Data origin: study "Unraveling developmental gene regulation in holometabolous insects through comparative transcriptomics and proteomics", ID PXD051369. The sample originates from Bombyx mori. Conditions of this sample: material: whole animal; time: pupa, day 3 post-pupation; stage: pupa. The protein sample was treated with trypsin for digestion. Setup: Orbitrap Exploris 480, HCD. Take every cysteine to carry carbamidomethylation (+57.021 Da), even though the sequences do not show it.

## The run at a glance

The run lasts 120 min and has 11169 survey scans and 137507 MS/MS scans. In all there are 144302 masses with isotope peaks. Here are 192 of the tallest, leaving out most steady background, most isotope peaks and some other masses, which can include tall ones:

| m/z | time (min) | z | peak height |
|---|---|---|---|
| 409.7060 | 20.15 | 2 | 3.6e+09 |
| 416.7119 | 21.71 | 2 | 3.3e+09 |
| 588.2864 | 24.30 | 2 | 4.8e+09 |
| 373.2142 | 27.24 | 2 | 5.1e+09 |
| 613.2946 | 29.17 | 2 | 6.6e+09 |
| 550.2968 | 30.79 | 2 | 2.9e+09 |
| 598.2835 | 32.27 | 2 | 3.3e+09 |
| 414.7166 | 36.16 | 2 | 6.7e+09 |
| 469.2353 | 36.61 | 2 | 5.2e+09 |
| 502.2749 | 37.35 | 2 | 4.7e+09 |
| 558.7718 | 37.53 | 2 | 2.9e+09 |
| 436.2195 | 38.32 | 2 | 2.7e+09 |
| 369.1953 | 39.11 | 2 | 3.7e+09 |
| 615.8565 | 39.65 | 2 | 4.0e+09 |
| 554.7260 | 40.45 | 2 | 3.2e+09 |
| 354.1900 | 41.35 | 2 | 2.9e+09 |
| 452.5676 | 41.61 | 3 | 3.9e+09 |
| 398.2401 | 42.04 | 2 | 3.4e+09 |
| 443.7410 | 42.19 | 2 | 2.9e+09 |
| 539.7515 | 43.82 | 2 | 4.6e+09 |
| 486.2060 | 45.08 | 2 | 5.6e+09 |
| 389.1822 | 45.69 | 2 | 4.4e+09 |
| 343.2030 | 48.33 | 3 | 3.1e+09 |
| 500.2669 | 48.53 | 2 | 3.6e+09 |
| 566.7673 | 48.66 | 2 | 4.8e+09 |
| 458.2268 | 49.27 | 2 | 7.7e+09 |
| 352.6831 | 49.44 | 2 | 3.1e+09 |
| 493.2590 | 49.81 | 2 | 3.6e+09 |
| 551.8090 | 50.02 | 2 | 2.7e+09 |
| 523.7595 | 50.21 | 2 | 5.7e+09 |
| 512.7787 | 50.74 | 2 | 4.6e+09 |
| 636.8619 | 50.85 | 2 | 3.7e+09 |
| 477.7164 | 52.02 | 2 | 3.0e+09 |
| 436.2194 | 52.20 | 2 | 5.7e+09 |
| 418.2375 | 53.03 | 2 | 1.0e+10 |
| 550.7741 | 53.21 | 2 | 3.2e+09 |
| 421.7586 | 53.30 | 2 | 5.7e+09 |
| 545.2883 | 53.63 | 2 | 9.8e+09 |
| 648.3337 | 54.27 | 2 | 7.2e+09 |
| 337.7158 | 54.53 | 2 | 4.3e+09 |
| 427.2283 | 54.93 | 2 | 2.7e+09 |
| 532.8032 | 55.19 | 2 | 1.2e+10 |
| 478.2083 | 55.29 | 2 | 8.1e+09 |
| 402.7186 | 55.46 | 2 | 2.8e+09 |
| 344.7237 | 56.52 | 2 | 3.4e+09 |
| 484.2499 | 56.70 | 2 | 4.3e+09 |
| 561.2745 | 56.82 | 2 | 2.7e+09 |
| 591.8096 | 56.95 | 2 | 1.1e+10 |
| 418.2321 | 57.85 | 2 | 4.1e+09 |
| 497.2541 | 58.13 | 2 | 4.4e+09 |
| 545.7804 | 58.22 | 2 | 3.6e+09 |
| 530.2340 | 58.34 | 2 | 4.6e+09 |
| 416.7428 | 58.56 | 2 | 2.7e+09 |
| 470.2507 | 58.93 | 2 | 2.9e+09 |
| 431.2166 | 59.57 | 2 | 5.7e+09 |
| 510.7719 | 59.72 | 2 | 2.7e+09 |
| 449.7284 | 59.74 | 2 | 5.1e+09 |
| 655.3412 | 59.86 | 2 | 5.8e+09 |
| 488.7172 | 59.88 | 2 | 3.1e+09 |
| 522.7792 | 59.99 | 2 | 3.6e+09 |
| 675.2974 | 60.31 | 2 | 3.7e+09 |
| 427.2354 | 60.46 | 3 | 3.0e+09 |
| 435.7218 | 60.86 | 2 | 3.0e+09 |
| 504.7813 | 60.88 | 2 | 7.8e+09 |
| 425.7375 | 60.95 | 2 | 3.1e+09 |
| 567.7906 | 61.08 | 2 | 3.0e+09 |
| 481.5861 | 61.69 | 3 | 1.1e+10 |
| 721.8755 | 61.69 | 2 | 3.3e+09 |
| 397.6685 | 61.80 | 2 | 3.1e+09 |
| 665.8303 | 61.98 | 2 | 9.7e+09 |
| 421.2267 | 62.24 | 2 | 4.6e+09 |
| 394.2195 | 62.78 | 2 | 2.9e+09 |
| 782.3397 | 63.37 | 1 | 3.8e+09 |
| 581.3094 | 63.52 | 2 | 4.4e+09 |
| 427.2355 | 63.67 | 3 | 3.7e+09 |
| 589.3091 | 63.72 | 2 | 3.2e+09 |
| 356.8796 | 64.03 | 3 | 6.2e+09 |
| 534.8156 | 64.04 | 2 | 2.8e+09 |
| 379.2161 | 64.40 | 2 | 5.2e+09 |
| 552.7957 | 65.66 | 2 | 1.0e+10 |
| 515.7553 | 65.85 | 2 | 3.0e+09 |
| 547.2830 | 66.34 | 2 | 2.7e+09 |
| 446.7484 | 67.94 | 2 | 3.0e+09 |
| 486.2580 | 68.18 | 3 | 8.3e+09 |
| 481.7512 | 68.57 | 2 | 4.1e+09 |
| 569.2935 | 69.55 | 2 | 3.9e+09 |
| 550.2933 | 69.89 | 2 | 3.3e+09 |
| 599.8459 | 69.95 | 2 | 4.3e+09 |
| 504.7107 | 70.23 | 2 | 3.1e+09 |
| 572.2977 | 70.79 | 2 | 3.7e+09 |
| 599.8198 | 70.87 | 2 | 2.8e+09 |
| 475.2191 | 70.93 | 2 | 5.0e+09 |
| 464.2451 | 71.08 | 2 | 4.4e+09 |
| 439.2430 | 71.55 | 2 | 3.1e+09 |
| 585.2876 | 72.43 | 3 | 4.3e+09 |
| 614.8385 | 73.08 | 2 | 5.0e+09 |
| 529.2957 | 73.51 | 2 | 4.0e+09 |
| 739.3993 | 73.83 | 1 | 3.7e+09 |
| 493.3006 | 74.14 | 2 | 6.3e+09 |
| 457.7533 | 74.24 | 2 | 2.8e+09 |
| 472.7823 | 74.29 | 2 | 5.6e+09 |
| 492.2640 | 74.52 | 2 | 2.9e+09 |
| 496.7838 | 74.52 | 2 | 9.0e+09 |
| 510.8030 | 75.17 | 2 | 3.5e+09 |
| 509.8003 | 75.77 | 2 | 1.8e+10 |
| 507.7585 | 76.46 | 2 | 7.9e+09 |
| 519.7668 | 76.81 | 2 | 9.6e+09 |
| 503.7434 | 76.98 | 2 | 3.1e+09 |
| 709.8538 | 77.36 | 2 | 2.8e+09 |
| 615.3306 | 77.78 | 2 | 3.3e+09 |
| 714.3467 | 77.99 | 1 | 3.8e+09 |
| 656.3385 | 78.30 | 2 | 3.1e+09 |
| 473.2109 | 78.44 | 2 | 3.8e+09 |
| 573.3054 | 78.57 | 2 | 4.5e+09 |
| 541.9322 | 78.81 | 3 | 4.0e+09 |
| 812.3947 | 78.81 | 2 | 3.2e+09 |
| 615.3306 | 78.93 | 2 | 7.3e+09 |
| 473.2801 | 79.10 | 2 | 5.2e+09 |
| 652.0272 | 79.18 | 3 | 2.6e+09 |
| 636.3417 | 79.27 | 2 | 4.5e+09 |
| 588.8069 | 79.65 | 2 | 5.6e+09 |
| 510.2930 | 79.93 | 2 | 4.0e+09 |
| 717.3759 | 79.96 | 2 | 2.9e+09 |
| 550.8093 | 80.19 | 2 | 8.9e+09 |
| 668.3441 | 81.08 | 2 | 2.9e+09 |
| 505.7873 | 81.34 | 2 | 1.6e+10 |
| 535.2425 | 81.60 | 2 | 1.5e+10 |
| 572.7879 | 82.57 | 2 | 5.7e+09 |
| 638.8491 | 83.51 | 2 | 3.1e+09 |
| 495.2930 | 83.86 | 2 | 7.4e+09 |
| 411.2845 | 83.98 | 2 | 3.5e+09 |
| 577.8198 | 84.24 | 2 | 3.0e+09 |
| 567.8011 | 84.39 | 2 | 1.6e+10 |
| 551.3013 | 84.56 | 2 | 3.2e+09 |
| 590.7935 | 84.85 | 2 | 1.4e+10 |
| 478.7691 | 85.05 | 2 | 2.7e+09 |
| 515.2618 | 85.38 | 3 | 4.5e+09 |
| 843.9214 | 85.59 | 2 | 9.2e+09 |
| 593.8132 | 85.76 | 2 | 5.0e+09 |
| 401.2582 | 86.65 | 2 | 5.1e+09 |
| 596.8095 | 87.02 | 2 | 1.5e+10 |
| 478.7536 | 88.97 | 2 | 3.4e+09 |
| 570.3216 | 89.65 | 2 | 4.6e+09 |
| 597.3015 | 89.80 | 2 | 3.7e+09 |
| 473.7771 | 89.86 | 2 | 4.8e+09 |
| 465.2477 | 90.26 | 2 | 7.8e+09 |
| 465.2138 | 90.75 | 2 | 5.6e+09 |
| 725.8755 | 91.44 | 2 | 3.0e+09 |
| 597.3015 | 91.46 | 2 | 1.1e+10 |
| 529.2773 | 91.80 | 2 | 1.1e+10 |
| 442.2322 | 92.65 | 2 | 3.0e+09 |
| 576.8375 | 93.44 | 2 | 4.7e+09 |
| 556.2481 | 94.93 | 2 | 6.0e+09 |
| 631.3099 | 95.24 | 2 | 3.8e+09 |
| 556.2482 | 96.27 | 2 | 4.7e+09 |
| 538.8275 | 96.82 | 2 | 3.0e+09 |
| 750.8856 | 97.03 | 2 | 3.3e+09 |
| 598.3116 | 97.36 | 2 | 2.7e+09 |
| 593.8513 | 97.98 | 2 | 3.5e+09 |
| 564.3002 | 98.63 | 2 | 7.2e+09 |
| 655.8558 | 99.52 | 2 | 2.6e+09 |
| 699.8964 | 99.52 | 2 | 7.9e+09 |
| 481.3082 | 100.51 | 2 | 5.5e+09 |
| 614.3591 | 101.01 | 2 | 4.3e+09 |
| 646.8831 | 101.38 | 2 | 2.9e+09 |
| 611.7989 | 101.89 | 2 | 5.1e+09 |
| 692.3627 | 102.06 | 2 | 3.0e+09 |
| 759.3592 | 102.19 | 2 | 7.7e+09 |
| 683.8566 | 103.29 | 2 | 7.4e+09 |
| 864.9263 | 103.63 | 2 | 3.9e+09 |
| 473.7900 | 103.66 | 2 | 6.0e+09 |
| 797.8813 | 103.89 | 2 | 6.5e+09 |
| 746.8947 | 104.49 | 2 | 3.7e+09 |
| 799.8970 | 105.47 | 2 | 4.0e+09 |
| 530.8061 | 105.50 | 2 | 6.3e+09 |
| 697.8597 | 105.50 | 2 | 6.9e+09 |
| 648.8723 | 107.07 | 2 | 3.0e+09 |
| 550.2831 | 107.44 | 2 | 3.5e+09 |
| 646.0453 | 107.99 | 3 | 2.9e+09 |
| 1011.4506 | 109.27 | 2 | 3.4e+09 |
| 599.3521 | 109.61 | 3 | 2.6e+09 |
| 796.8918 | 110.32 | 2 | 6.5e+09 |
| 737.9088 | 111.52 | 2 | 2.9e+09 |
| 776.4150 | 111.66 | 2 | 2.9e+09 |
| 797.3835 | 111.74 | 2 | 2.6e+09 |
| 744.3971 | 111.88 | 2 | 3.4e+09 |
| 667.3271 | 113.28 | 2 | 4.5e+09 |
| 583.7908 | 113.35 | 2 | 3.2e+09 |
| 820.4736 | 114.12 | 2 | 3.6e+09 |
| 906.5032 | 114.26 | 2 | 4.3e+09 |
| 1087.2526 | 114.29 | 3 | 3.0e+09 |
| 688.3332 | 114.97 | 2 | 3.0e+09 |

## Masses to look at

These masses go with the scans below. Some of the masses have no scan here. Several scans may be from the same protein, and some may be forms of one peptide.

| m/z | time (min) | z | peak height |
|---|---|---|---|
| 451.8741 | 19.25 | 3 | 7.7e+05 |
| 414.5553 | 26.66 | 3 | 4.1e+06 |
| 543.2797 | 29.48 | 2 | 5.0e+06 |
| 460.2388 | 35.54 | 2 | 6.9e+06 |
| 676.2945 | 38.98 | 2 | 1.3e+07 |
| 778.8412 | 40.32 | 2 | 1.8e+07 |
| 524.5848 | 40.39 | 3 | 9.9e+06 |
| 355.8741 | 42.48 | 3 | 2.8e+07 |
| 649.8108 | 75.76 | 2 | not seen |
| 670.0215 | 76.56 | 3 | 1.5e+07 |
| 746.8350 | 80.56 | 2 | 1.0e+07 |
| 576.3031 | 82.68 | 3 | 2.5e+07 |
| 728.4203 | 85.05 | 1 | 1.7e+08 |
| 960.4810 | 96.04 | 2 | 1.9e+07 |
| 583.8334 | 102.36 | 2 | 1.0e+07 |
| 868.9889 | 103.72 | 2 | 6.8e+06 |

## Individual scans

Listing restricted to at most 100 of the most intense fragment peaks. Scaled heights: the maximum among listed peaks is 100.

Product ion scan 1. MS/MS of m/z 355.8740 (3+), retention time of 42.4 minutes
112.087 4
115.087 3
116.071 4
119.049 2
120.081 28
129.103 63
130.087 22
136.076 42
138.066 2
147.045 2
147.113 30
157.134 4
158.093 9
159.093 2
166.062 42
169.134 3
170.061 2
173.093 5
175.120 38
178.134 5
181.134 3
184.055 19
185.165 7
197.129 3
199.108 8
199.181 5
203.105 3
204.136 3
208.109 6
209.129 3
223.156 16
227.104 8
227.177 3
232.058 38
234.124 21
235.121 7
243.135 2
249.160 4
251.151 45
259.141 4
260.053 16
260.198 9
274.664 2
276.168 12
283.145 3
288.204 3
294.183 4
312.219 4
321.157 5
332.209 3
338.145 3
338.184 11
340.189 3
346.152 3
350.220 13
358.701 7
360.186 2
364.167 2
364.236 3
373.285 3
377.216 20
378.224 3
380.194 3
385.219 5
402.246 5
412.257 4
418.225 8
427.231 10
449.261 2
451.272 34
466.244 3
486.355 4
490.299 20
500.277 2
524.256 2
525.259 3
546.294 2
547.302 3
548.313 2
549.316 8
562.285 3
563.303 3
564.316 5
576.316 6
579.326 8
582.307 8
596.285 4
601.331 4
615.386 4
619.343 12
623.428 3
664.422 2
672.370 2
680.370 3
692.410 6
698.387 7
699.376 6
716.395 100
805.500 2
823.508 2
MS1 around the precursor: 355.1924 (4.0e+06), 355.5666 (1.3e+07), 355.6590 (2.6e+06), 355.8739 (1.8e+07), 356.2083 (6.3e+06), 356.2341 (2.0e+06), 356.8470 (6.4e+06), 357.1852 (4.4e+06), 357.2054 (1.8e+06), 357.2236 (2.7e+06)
Candidate peptides:
- VIHPELTTR (confidence 99%)
Peaks accounted for: 716.395: y6+ | 175.120: y1+ | 377.216: y3+ | 490.299: y4+ | 350.220: b3+ | 619.343: y5+ | 276.168: y2+ | 427.231: y7++ | 158.093: y1-NH3+ | 418.225: y7-H2O++ | 358.701: y6++ | 185.165: a2+ | 698.387: y6-H2O+ | 699.376: y6-NH3+ | 576.316: b5+ | 601.331: y5-H2O+ | 112.087: imm R-NH3 | 259.141: y2-NH3+ | 332.209: b3-H2O+ | 340.189: int. PEL | 360.186: y3-NH3+
Likely also present: LKAEHLIIK (3+, m/z 355.57): 147.113: y1+ | 260.198: y2+ | 373.285: y3+ | 579.326: b5+ | 623.428: y5+ | 692.410: b6+ | 805.500: b7+ | 823.508: y7+

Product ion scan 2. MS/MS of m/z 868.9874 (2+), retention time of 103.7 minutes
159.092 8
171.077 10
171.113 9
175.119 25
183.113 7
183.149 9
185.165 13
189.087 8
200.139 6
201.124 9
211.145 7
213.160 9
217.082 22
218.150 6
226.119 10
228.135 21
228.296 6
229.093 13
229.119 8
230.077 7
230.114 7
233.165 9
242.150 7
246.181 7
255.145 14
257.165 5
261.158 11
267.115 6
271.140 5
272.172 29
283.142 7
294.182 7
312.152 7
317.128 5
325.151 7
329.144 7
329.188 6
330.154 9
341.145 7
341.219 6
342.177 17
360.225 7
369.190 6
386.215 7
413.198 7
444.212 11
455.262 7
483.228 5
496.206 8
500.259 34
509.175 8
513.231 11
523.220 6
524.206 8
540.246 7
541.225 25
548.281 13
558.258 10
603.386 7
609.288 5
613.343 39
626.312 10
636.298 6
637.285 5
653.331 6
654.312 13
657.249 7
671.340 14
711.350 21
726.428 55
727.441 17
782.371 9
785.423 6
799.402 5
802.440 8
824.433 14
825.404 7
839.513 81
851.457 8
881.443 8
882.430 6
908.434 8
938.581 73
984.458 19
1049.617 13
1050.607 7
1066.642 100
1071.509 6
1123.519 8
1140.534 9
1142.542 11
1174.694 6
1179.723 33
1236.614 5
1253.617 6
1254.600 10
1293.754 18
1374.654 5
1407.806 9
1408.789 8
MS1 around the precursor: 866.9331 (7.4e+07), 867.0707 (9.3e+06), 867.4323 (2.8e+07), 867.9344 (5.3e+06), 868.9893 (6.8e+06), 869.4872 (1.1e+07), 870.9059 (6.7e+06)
Candidate peptides:
- TDLNNLQVLLINNPR (confidence 99%)
Peaks accounted for: 1066.642: y9+ | 839.513: y7+ | 938.581: y8+ | 726.428: y6+ | 613.343: y5+ | 500.259: y4+ | 1179.723: y10+ | 272.172: y2+ | 541.225: b5-NH3+ | 175.119: y1+ | 217.082: b2+ | 228.135: int. LN | 1293.754: y11+ | 342.177: int. LNN | 671.340: b6+ | 255.145: y2-NH3+ | 654.312: b6-NH3+ | 1049.617: y9-NH3+ | 229.093: int. NN | 185.165: int. VL-CO | 444.212: b4+ | 558.258: b5+ | 201.124: int. DL-CO | 213.160: int. VL | 1407.806: y12+ | 782.371: b7-NH3+ | 881.443: b8-NH3+ | 229.119: int. DL | 189.087: a2+ | 312.152: b3-H2O+ | 540.246: b5-H2O+ | 386.215: y3+ | 242.150: int. LQ | 455.262: int. LNNL | 369.190: y3-NH3+ | 200.139: int. LN-CO | 653.331: b6-H2O+ | 341.219: int. LQV | 483.228: y4-NH3+ | 799.402: b7+

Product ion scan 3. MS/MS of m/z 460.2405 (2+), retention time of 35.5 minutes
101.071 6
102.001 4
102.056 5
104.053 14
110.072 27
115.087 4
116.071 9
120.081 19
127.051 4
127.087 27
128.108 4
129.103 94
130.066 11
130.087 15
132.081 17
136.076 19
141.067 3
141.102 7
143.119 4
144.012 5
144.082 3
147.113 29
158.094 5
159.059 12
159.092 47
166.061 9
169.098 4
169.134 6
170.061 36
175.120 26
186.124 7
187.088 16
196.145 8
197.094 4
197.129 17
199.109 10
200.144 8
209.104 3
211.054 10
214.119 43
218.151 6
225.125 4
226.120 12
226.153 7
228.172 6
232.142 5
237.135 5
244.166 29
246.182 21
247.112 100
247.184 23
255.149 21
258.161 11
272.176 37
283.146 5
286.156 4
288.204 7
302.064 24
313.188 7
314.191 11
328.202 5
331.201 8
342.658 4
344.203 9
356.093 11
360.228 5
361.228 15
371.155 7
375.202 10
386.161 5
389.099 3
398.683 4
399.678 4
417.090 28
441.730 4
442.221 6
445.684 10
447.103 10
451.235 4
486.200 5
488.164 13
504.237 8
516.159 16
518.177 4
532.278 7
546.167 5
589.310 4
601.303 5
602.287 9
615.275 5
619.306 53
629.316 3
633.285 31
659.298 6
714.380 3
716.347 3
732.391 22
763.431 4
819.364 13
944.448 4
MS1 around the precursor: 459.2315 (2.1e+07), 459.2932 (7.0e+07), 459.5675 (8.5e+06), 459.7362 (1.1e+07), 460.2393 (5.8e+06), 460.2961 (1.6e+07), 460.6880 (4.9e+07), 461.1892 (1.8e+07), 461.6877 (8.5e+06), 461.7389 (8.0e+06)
Candidate peptides:
- WISSNSPK isolated at M+1 (confidence 99%)
Peaks accounted for: 129.103: y1-H2O+ | 619.306: y6+ | 159.092: imm W | 214.119: y4-H2O++ | 272.176: a2+ | 147.113: y1+ | 244.166: y2+ | 732.391: y7+ | 130.087: y1-NH3+ | 331.201: y3+ | 532.278: y5+ | 313.188: y3-H2O+ | 714.380: y7-H2O+

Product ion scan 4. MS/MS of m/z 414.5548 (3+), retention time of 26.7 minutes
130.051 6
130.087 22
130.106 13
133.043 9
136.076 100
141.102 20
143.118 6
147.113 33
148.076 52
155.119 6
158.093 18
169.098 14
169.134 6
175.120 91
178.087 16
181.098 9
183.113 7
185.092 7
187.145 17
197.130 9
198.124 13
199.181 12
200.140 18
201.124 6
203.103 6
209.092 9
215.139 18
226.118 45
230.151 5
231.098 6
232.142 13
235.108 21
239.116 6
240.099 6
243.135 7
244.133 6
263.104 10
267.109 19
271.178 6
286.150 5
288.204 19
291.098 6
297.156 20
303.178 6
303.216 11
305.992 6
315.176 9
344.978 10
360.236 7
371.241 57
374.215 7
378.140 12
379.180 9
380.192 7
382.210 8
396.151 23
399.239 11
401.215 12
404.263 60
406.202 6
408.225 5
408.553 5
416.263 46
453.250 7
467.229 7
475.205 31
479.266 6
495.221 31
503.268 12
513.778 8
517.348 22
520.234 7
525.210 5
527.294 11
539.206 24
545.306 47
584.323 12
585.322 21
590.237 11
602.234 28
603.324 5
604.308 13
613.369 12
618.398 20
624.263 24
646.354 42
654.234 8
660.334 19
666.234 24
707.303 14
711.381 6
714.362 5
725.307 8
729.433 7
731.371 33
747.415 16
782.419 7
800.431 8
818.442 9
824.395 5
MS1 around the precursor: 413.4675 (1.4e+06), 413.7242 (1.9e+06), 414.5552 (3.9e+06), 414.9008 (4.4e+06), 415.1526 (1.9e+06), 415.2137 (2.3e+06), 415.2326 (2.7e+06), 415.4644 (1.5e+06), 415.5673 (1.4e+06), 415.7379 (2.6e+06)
Candidate peptides:
- HEEVETITKR (confidence 99%)
Peaks accounted for: 175.120: y1+ | 404.263: y3+ | 495.221: b4+ | 624.263: b5+ | 396.151: b3+ | 517.348: y4+ | 618.398: y5+ | 267.109: b2+ | 158.093: y1-NH3+ | 707.303: b6-H2O+ | 378.140: b3-H2O+ | 303.216: y2+ | 725.307: b6+ | 729.433: y6-H2O+ | 467.229: a4+ | 239.116: a2+ | 408.553: precursor-H2O+++

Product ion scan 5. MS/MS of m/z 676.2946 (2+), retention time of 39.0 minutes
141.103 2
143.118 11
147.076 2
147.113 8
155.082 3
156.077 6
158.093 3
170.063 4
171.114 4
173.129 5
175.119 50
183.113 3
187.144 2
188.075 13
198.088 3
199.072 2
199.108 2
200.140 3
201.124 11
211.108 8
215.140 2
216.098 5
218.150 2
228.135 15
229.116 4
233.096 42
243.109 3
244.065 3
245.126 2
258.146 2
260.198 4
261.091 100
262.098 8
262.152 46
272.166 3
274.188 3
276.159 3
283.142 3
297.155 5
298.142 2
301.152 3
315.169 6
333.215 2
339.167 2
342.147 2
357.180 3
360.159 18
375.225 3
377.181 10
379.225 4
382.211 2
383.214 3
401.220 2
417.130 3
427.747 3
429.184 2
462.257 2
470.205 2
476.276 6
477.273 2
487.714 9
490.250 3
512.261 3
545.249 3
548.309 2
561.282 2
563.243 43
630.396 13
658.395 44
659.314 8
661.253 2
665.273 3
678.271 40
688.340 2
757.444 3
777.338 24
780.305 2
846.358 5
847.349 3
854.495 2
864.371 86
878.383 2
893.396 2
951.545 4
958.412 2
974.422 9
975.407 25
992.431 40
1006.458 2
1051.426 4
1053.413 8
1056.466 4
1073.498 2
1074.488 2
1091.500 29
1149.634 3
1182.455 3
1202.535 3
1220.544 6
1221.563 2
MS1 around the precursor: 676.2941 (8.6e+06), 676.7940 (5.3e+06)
Candidate peptides:
- MEVQSVDGEDSR (confidence 99%)
Peaks accounted for: 261.091: b2+ | 864.371: y8+ | 175.119: y1+ | 262.152: y2+ | 563.243: y5+ | 233.096: a2+ | 678.271: y6+ | 992.431: y9+ | 1091.500: y10+ | 975.407: b9+ | 777.338: y7+ | 360.159: b3+ | 228.135: int. VQ | 377.181: y3+ | 974.422: y9-H2O+ | 487.714: y9-H2O++ | 1220.544: y11+ | 315.169: int. VQS | 297.155: int. VQS-H2O | 216.098: int. QS | 158.093: y1-NH3+ | 847.349: y8-NH3+ | 200.140: int. VQ-CO | 1202.535: y11-H2O+ | 198.088: int. QS-H2O | 357.180: int. EVQ | 245.126: y2-NH3+ | 339.167: int. EVQ-H2O | 470.205: b4-H2O+ | 342.147: b3-H2O+ | 1073.498: y10-H2O+

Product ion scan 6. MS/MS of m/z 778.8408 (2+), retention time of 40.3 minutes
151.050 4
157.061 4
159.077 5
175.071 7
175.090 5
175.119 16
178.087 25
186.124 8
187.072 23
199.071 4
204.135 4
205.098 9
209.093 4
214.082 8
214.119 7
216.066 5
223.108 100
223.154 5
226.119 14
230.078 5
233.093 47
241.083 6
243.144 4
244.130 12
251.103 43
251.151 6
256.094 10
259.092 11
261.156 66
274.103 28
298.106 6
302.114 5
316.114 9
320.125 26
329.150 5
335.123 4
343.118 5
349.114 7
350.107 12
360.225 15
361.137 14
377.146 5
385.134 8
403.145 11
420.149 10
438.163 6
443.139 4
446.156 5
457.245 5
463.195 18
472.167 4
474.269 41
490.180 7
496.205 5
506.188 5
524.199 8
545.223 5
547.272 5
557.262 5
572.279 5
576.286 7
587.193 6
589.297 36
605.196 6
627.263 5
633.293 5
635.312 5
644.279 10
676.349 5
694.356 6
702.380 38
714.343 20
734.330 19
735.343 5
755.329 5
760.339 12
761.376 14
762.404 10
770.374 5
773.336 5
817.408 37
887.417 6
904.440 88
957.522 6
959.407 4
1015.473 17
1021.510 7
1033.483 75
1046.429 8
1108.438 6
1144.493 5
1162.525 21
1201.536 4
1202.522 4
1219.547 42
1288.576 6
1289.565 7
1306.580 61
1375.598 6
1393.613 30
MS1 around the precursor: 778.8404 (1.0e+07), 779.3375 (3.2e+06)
Candidate peptides:
- YSSGEESDLDNVNK (confidence 99%)
Peaks accounted for: 223.108: a2+ | 904.440: y8+ | 1033.483: y9+ | 261.156: y2+ | 1306.580: y12+ | 233.093: b2-H2O+ | 251.103: b2+ | 1219.547: y11+ | 474.269: y4+ | 702.380: y6+ | 817.408: y7+ | 589.297: y5+ | 1393.613: y13+ | 274.103: int. SGE | 320.125: b3-H2O+ | 187.072: int. GE | 1162.525: y10+ | 1015.473: y9-H2O+ | 360.225: y3+ | 361.137: int. SSGE | 244.130: y2-NH3+ | 403.145: int. SGEE | 259.092: int. EE | 256.094: int. SGE-H2O | 316.114: int. GEE | 186.124: int. NV-CO | 524.199: b5+ | 1289.565: y12-NH3+ | 214.119: int. NV | 175.071: int. SS | 1375.598: y13-H2O+ | 241.083: int. EE-H2O | 1288.576: y12-H2O+ | 887.417: y8-NH3+ | 298.106: int. GEE-H2O | 159.077: int. GE-CO | 457.245: y4-NH3+ | 496.205: a5+ | 230.078: int. DN | 377.146: b4-H2O+ | 506.188: b5-H2O+ | 1201.536: y11-H2O+ | 157.061: int. SS-H2O | 1202.522: y11-NH3+ | 243.144: y2-H2O+

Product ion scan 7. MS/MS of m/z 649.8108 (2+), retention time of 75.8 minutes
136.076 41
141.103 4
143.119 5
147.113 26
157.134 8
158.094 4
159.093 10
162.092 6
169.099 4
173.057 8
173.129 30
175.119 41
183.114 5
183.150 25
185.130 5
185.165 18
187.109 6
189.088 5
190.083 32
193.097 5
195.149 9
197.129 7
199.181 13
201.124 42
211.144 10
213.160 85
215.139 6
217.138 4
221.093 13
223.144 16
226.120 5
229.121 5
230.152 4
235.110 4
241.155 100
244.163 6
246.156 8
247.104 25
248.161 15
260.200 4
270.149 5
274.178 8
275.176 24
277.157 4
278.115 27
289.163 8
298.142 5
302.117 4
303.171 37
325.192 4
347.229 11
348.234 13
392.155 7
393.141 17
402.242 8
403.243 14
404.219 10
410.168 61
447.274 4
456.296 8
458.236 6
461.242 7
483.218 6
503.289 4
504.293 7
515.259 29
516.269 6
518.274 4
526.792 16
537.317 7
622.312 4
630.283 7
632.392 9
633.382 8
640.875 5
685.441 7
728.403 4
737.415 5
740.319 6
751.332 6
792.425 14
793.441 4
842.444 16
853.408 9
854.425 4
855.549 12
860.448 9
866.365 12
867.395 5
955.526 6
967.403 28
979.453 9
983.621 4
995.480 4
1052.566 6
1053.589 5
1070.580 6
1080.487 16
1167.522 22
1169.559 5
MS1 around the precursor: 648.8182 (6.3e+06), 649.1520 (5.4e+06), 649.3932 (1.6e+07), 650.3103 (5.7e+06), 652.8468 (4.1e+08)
Candidate peptides: unassigned

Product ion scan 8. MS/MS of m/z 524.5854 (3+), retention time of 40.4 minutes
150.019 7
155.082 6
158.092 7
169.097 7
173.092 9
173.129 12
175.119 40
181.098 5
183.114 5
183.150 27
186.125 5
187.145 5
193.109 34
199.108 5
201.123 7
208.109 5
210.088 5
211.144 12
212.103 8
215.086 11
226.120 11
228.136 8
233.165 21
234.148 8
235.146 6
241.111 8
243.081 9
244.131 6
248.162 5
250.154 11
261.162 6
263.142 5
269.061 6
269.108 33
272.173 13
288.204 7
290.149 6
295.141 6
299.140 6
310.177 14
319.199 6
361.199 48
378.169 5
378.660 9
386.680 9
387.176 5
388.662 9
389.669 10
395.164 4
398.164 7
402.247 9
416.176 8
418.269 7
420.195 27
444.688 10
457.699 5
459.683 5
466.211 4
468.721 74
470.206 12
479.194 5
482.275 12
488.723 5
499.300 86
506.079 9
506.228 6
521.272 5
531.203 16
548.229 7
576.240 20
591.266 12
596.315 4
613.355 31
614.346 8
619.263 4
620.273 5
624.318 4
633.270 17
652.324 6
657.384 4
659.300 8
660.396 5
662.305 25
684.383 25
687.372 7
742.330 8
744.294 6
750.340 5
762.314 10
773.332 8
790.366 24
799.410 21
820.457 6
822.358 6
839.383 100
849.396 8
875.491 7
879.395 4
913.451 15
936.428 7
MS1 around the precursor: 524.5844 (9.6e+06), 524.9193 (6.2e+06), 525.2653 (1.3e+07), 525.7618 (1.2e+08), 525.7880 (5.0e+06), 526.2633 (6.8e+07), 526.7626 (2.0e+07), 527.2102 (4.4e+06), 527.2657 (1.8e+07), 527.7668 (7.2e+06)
Candidate peptides:
- HMFDKNDANPNLR (confidence 99%)
Peaks accounted for: 499.300: y4+ | 175.119: y1+ | 269.108: b2+ | 684.383: y6+ | 799.410: y7+ | 531.203: b4+ | 913.451: y8+ | 482.275: y4-NH3+ | 250.154: y4++ | 444.688: b7++ | 402.247: y3+ | 378.660: b6-NH3++ | 659.300: b5+ | 241.111: a2+ | 416.176: b3+ | 398.164: b3-H2O+ | 158.092: y1-NH3+ | 288.204: y2+ | 652.324: y11++ | 521.272: y9++ | 387.176: b6++ | 378.169: b6-H2O++ | 596.315: y5-NH3+

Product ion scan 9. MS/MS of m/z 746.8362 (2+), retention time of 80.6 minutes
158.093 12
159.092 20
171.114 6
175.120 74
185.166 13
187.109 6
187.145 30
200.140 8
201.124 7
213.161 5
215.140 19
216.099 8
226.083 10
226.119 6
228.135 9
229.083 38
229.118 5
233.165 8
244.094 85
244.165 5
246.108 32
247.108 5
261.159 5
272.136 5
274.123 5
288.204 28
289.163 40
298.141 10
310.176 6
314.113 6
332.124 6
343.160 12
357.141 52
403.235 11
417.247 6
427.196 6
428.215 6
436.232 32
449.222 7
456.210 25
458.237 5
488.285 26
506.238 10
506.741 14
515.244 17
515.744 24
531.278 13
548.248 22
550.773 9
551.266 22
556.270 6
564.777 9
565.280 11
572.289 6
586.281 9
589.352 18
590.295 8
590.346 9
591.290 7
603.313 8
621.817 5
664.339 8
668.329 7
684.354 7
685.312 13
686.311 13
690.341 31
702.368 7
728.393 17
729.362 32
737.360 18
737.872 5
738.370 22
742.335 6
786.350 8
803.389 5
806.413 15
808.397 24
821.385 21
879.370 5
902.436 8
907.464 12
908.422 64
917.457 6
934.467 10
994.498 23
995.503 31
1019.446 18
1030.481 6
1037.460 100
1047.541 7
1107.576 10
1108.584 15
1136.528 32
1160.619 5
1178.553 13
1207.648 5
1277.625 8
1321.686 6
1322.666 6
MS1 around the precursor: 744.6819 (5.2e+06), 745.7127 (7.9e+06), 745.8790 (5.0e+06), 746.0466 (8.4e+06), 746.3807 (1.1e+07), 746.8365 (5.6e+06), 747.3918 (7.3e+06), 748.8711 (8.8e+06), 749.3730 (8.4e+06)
Candidate peptides:
- [Acetyl]-ADQVESMSDAELR (confidence 99%)
Peaks accounted for: 1037.460: y9+ | 175.120: y1+ | 908.422: y8+ | 357.141: b3+ | 229.083: b2+ | 1136.528: y10+ | 690.341: y6+ | 288.204: y2+ | 488.285: y4+ | 456.210: b4+ | 821.385: y7+ | 1019.446: y9-H2O+ | 343.160: int. DQV | 158.093: y1-NH3+ | 586.281: y5-NH3+ | 603.313: y5+ | 428.215: a4+ | 417.247: y3+
Likely also present: RFEDHTKDVLSVAFSVDNR (3+, m/z 745.71): 289.163: y2+ | 548.248: b4+ | 590.295: y5+ | 685.312: b5+ | 737.360: y6+ | 786.350: b6+ | 808.397: y7+ | 907.464: y8+ | 994.498: y9+ | 1107.576: y10+ | 1321.686: y12+

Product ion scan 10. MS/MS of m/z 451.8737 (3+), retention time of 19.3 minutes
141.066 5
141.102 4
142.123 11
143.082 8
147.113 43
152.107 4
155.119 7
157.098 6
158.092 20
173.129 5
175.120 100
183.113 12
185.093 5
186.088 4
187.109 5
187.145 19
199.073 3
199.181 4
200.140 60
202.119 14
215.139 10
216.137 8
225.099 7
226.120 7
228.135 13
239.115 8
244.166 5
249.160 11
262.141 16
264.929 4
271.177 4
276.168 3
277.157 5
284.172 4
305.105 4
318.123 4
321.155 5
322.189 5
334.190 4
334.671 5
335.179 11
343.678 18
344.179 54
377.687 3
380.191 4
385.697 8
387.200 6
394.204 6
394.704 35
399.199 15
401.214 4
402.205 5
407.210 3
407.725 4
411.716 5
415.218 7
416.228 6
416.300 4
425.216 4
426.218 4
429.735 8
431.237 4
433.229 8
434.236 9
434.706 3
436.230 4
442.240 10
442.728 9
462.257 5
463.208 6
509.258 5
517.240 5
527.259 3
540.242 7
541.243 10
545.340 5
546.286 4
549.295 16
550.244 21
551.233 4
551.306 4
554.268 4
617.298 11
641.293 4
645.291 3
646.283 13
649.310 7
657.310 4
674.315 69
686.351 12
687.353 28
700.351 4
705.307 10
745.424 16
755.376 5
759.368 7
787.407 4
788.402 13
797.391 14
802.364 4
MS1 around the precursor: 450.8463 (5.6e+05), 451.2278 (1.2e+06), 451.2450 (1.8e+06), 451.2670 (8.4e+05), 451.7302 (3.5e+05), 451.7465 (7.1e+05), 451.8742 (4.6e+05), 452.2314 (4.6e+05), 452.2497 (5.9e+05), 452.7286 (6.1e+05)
Candidate peptides:
- SKADSTDVSQCR (confidence 98%)
Peaks accounted for: 175.120: y1+ | 550.244: y4+ | 158.092: y1-NH3+ | 705.307: b7+ | 216.137: b2+ | 649.310: y5+ | 463.208: y3+ | 402.205: b4+ | 318.123: y2-NH3+

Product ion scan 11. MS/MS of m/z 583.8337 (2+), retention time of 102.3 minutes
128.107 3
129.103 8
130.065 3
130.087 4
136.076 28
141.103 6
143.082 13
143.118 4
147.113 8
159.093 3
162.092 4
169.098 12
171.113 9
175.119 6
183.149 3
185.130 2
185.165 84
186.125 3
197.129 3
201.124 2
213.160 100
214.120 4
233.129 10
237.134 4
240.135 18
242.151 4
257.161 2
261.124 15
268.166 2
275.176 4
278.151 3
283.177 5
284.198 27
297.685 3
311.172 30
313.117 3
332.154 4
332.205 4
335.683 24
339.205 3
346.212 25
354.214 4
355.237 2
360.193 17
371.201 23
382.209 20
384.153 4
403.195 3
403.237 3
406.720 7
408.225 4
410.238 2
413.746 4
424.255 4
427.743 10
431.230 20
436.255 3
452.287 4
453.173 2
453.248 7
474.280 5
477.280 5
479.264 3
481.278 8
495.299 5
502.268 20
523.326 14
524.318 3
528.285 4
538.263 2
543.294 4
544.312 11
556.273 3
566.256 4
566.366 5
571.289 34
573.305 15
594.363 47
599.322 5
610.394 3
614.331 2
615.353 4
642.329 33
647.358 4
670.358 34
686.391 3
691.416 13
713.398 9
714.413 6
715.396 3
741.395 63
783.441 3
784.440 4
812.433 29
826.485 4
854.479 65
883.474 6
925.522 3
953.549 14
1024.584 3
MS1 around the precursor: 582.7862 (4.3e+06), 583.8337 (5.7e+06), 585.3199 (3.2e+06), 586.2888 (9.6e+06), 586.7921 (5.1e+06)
Candidate peptides: unassigned

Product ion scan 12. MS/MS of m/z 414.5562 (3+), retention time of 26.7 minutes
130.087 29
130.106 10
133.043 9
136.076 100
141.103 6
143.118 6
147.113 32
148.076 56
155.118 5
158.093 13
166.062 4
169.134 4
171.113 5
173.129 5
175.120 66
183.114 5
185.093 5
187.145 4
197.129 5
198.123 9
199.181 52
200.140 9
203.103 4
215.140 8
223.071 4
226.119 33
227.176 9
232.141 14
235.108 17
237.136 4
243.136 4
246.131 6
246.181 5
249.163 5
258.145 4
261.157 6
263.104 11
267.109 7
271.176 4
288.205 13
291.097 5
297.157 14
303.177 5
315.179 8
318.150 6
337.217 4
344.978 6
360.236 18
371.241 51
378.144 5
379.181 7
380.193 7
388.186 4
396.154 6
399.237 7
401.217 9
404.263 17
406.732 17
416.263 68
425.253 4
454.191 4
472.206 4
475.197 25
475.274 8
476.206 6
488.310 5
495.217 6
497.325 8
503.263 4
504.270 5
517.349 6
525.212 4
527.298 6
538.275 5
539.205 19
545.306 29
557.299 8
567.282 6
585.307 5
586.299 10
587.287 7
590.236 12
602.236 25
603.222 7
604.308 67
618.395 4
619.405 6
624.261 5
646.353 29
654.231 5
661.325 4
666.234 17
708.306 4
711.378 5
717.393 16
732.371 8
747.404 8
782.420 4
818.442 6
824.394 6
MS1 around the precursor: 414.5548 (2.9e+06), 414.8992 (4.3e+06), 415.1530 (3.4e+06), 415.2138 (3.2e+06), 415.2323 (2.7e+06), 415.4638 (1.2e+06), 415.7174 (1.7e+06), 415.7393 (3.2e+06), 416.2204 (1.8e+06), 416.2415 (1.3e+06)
Same precursor as scan 4 and at about the same time. Shared peaks include that scan's b2+, b3+, b4+, b5+, y1+, y3+, y4+ and y5+.
Candidate peptides:
- HEEVETITKR (confidence 90%)
Peaks accounted for: 175.120: y1+ | 404.263: y3+ | 158.093: y1-NH3+ | 267.109: b2+ | 396.154: b3+ | 495.217: b4+ | 517.349: y4+ | 624.261: b5+ | 378.144: b3-H2O+ | 618.395: y5+

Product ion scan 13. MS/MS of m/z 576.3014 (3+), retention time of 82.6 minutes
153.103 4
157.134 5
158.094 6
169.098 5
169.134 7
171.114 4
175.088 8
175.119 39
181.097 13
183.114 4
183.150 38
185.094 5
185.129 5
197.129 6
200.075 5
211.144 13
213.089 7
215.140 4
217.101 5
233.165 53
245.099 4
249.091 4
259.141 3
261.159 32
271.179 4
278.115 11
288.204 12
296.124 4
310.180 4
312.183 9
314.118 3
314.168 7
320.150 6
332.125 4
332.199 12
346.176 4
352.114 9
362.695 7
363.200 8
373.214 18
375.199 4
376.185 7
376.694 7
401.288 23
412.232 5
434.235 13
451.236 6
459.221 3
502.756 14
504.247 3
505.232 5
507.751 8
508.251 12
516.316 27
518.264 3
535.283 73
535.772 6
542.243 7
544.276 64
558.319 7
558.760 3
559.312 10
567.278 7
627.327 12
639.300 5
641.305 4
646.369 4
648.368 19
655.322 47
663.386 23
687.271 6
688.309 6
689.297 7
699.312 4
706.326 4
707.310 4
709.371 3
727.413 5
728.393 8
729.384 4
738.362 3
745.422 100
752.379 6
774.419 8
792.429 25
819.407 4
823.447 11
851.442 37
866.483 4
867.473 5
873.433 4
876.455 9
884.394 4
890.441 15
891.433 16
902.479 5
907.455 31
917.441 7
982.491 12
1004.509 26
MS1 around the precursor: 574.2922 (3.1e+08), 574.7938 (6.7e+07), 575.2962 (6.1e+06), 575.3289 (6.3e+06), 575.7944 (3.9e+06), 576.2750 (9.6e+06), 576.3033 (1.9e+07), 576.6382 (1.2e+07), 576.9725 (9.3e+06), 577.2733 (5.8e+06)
Candidate peptides:
- LAEHGFPVMPITASTR (confidence 99%)
Peaks accounted for: 745.422: y7+ | 535.283: y5+ | 655.322: b6+ | 175.119: y1+ | 851.442: b8+ | 648.368: y6+ | 373.214: y7++ | 434.235: y4+ | 982.491: b9+ | 627.327: a6+ | 508.251: b5+ | 823.447: a8+ | 876.455: y8+ | 728.393: y7-NH3+ | 363.200: y3+ | 376.694: b7++ | 314.168: b3+ | 752.379: b7+ | 158.094: y1-NH3+ | 451.236: b4+ | 727.413: y7-H2O+ | 185.129: b2+ | 157.134: a2+ | 346.176: y3-NH3+ | 259.141: y2-NH3+ | 518.264: y5-NH3+
Likely also present: M[Oxidation]PDEFDILR (2+, m/z 576.27): 288.204: y2+ | 401.288: y3+ | 516.316: y4+ | 663.386: y5+ | 792.429: y6+ | 907.455: y7+ | 1004.509: y8+

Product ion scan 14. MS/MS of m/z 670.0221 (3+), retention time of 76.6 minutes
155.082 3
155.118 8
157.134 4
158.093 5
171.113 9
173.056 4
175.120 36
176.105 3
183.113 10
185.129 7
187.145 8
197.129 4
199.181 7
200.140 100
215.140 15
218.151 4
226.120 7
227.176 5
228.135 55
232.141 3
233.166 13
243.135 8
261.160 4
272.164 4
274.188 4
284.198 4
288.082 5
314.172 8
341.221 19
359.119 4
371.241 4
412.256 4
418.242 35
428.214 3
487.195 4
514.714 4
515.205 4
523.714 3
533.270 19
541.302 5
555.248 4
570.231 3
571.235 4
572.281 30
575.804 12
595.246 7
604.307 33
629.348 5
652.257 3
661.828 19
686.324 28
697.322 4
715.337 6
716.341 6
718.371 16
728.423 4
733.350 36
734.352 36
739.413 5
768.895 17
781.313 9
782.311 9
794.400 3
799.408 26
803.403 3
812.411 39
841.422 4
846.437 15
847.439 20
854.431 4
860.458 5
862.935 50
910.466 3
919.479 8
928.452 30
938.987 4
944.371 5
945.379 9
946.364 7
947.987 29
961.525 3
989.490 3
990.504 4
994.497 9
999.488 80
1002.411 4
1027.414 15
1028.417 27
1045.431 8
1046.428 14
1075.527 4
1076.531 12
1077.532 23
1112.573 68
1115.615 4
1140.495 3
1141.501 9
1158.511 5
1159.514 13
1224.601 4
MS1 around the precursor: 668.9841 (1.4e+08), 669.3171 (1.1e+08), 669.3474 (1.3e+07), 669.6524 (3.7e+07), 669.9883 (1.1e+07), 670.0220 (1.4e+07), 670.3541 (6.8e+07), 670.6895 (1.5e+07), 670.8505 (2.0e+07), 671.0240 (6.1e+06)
Candidate peptides:
- LGLTSTLGDRPSIGNYTSR (confidence 99%)
Peaks accounted for: 862.935: y16++ | 812.411: y15++ | 175.120: y1+ | 947.987: y18++ | 661.828: y12++ | 768.895: y14++ | 718.371: y13++ | 575.804: y10++ | 171.113: b2+ | 994.497: y9+ | 919.479: y17++ | 158.093: y1-NH3+ | 284.198: b3+ | 272.164: int. GLT | 938.987: y18-H2O++ | 697.322: y6+ | 910.466: y17-H2O++ | 803.403: y15-H2O++
Likely also present: NIIAELNPNADR (2+, m/z 670.35): 228.135: b2+ | 341.221: b3+ | 412.256: b4+ | 541.302: b5+ | 572.281: y5+ | 686.324: y6+ | 799.408: y7+ | 928.452: y8+ | 999.488: y9+ | 1112.573: y10+

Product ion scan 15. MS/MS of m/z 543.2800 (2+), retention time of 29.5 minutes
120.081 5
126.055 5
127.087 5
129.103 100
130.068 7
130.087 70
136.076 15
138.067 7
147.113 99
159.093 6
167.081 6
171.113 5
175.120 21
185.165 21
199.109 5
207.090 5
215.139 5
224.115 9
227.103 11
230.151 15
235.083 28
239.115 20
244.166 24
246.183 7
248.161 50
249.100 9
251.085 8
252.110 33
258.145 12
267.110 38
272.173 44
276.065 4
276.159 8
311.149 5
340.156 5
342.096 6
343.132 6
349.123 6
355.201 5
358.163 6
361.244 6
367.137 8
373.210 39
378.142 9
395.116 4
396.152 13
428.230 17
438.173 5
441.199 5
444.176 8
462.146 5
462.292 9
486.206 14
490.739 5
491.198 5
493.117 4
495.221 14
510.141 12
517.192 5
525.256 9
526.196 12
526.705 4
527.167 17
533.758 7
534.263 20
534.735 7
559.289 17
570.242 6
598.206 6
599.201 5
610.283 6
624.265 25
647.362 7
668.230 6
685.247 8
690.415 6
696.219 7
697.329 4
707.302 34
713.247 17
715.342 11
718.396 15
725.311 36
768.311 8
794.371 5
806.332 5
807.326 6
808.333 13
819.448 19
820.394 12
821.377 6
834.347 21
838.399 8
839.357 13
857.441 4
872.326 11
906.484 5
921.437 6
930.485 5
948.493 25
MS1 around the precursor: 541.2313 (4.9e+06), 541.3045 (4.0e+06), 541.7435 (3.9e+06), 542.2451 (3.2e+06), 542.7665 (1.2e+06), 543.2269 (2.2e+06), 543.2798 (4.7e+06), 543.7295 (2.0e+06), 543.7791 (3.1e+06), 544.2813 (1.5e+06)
Relative to scan 4, the neutral mass is about 156.10 Da lighter. Shared peaks include that scan's b2+, b3+, b4+, b5+ and b6+. Moved by the same mass: that scan's y2+ to 147.113 (y1+ here), y3+ to 248.161 (y2+ here), y4+ to 361.244 (y3+ here), y5+ to 462.292 (y4+ here).
Candidate peptides:
- HEEVETITK (confidence 99%)
Peaks accounted for: 129.103: y1-H2O+ | 147.113: y1+ | 130.087: y1-NH3+ | 248.161: y2+ | 267.110: b2+ | 725.311: b6+ | 707.302: b6-H2O+ | 624.265: b5+ | 948.493: y8+ | 239.115: a2+ | 819.448: y7+ | 230.151: y2-H2O+ | 495.221: b4+ | 396.152: b3+ | 249.100: b2-H2O+ | 462.292: y4+ | 378.142: b3-H2O+ | 838.399: b7+ | 921.437: b8-H2O+ | 361.244: y3+ | 358.163: int. EEV | 930.485: y8-H2O+
Likely also present: NDHACLGAVK (2+, m/z 542.76): 246.183: y2+ | 367.137: b3+ | 438.173: b4+ | 598.206: b5+ | 718.396: y7+ | 768.311: b7+

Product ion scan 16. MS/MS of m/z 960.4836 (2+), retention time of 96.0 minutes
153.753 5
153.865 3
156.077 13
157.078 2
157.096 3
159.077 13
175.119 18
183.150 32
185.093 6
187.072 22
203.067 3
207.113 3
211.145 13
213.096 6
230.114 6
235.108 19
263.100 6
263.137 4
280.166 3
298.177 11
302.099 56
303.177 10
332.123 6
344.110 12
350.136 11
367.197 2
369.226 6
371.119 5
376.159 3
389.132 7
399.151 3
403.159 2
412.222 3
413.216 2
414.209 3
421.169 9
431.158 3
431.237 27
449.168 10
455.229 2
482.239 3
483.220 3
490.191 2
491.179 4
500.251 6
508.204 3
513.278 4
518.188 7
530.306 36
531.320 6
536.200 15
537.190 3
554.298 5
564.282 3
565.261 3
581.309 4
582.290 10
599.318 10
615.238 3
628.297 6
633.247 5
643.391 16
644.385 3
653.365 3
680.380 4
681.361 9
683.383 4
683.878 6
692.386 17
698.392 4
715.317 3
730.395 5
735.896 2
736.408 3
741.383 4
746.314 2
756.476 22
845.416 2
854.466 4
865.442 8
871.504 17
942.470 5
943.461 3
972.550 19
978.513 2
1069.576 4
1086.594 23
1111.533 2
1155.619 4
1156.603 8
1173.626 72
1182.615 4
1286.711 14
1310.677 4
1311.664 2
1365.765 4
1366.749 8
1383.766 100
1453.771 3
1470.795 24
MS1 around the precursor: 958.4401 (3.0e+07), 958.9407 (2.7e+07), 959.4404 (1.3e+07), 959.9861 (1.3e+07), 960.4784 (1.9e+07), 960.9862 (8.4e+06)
Candidate peptides:
- DADFSPISNTDLIVQQR isolated at M+1 (confidence 99%)
Peaks accounted for: 1383.766: y12+ | 1173.626: y10+ | 302.099: b3+ | 530.306: y4+ | 183.150: int. PI-CO | 431.237: y3+ | 1470.795: y13+ | 1086.594: y9+ | 756.476: y6+ | 187.072: b2+ | 972.550: y8+ | 235.108: int. FS | 175.119: y1+ | 692.386: y12++ | 871.504: y7+ | 643.391: y5+ | 536.200: b5+ | 1286.711: y11+ | 211.145: int. PI | 159.077: a2+ | 298.177: int. SPI | 350.136: int. DFS | 303.177: y2+ | 449.168: b4+ | 1366.749: y12-NH3+ | 1156.603: y10-NH3+ | 518.188: b5-H2O+ | 683.878: y12-NH3++ | 332.123: int. DFS-H2O | 628.297: int. PISNTD | 185.093: int. SP | 683.383: y12-H2O++ | 1365.765: y12-H2O+ | 1155.619: y10-H2O+ | 1069.576: y9-NH3+ | 513.278: y4-NH3+ | 615.238: b6-H2O+ | 431.158: b4-H2O+ | 414.209: y3-NH3+ | 412.222: int. PISN | 508.204: a5+ | 280.166: int. SPI-H2O | 157.096: int. SP-CO | 1453.771: y13-NH3+ | 207.113: int. FS-CO | 735.896: y13++

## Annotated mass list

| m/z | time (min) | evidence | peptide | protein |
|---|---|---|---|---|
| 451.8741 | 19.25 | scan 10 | SKADSTDVSQCR | LEM domain-containing protein (A0A8R2LXJ7) |
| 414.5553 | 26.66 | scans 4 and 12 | HEEVETITKR | LEM domain-containing protein (A0A8R2LXJ7) |
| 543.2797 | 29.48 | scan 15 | HEEVETITK | LEM domain-containing protein (A0A8R2LXJ7) |
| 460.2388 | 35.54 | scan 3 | WISSNSPK isolated at M+1 | LEM domain-containing protein (A0A8R2LXJ7) |
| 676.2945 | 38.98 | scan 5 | MEVQSVDGEDSR | LEM domain-containing protein (A0A8R2LXJ7) |
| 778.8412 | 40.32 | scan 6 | YSSGEESDLDNVNK | LEM domain-containing protein (A0A8R2LXJ7) |
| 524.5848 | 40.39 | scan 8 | HMFDKNDANPNLR | LEM domain-containing protein (A0A8R2LXJ7) |
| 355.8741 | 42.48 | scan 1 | VIHPELTTR | LEM domain-containing protein (A0A8R2LXJ7) |
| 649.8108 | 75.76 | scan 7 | unknown | - |
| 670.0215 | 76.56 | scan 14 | LGLTSTLGDRPSIGNYTSR | LEM domain-containing protein (A0A8R2LXJ7) |
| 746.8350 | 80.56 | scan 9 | [Acetyl]-ADQVESMSDAELR | LEM domain-containing protein (A0A8R2LXJ7) |
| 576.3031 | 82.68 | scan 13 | LAEHGFPVMPITASTR | LEM domain-containing protein (A0A8R2LXJ7) |
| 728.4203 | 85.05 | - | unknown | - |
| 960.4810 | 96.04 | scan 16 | DADFSPISNTDLIVQQR isolated at M+1 | LEM domain-containing protein (A0A8R2LXJ7) |
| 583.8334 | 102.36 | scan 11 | unknown | - |
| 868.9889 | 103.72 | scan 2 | TDLNNLQVLLINNPR | LEM domain-containing protein (A0A8R2LXJ7) |

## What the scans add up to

- Scans 1, 2, 3, 4, 5, 6, 8, 9, 10, 12, 13, 14, 15 and 16: 13 peptides of LEM domain-containing protein (101739908, A0A8R2LXJ7). These scans cover residues 2-14, 17-32, 65-78, 131-140, 227-245, 404-412, 438-464, 479-495, 618-629, 633-640 and 672-684 of its 775 residues.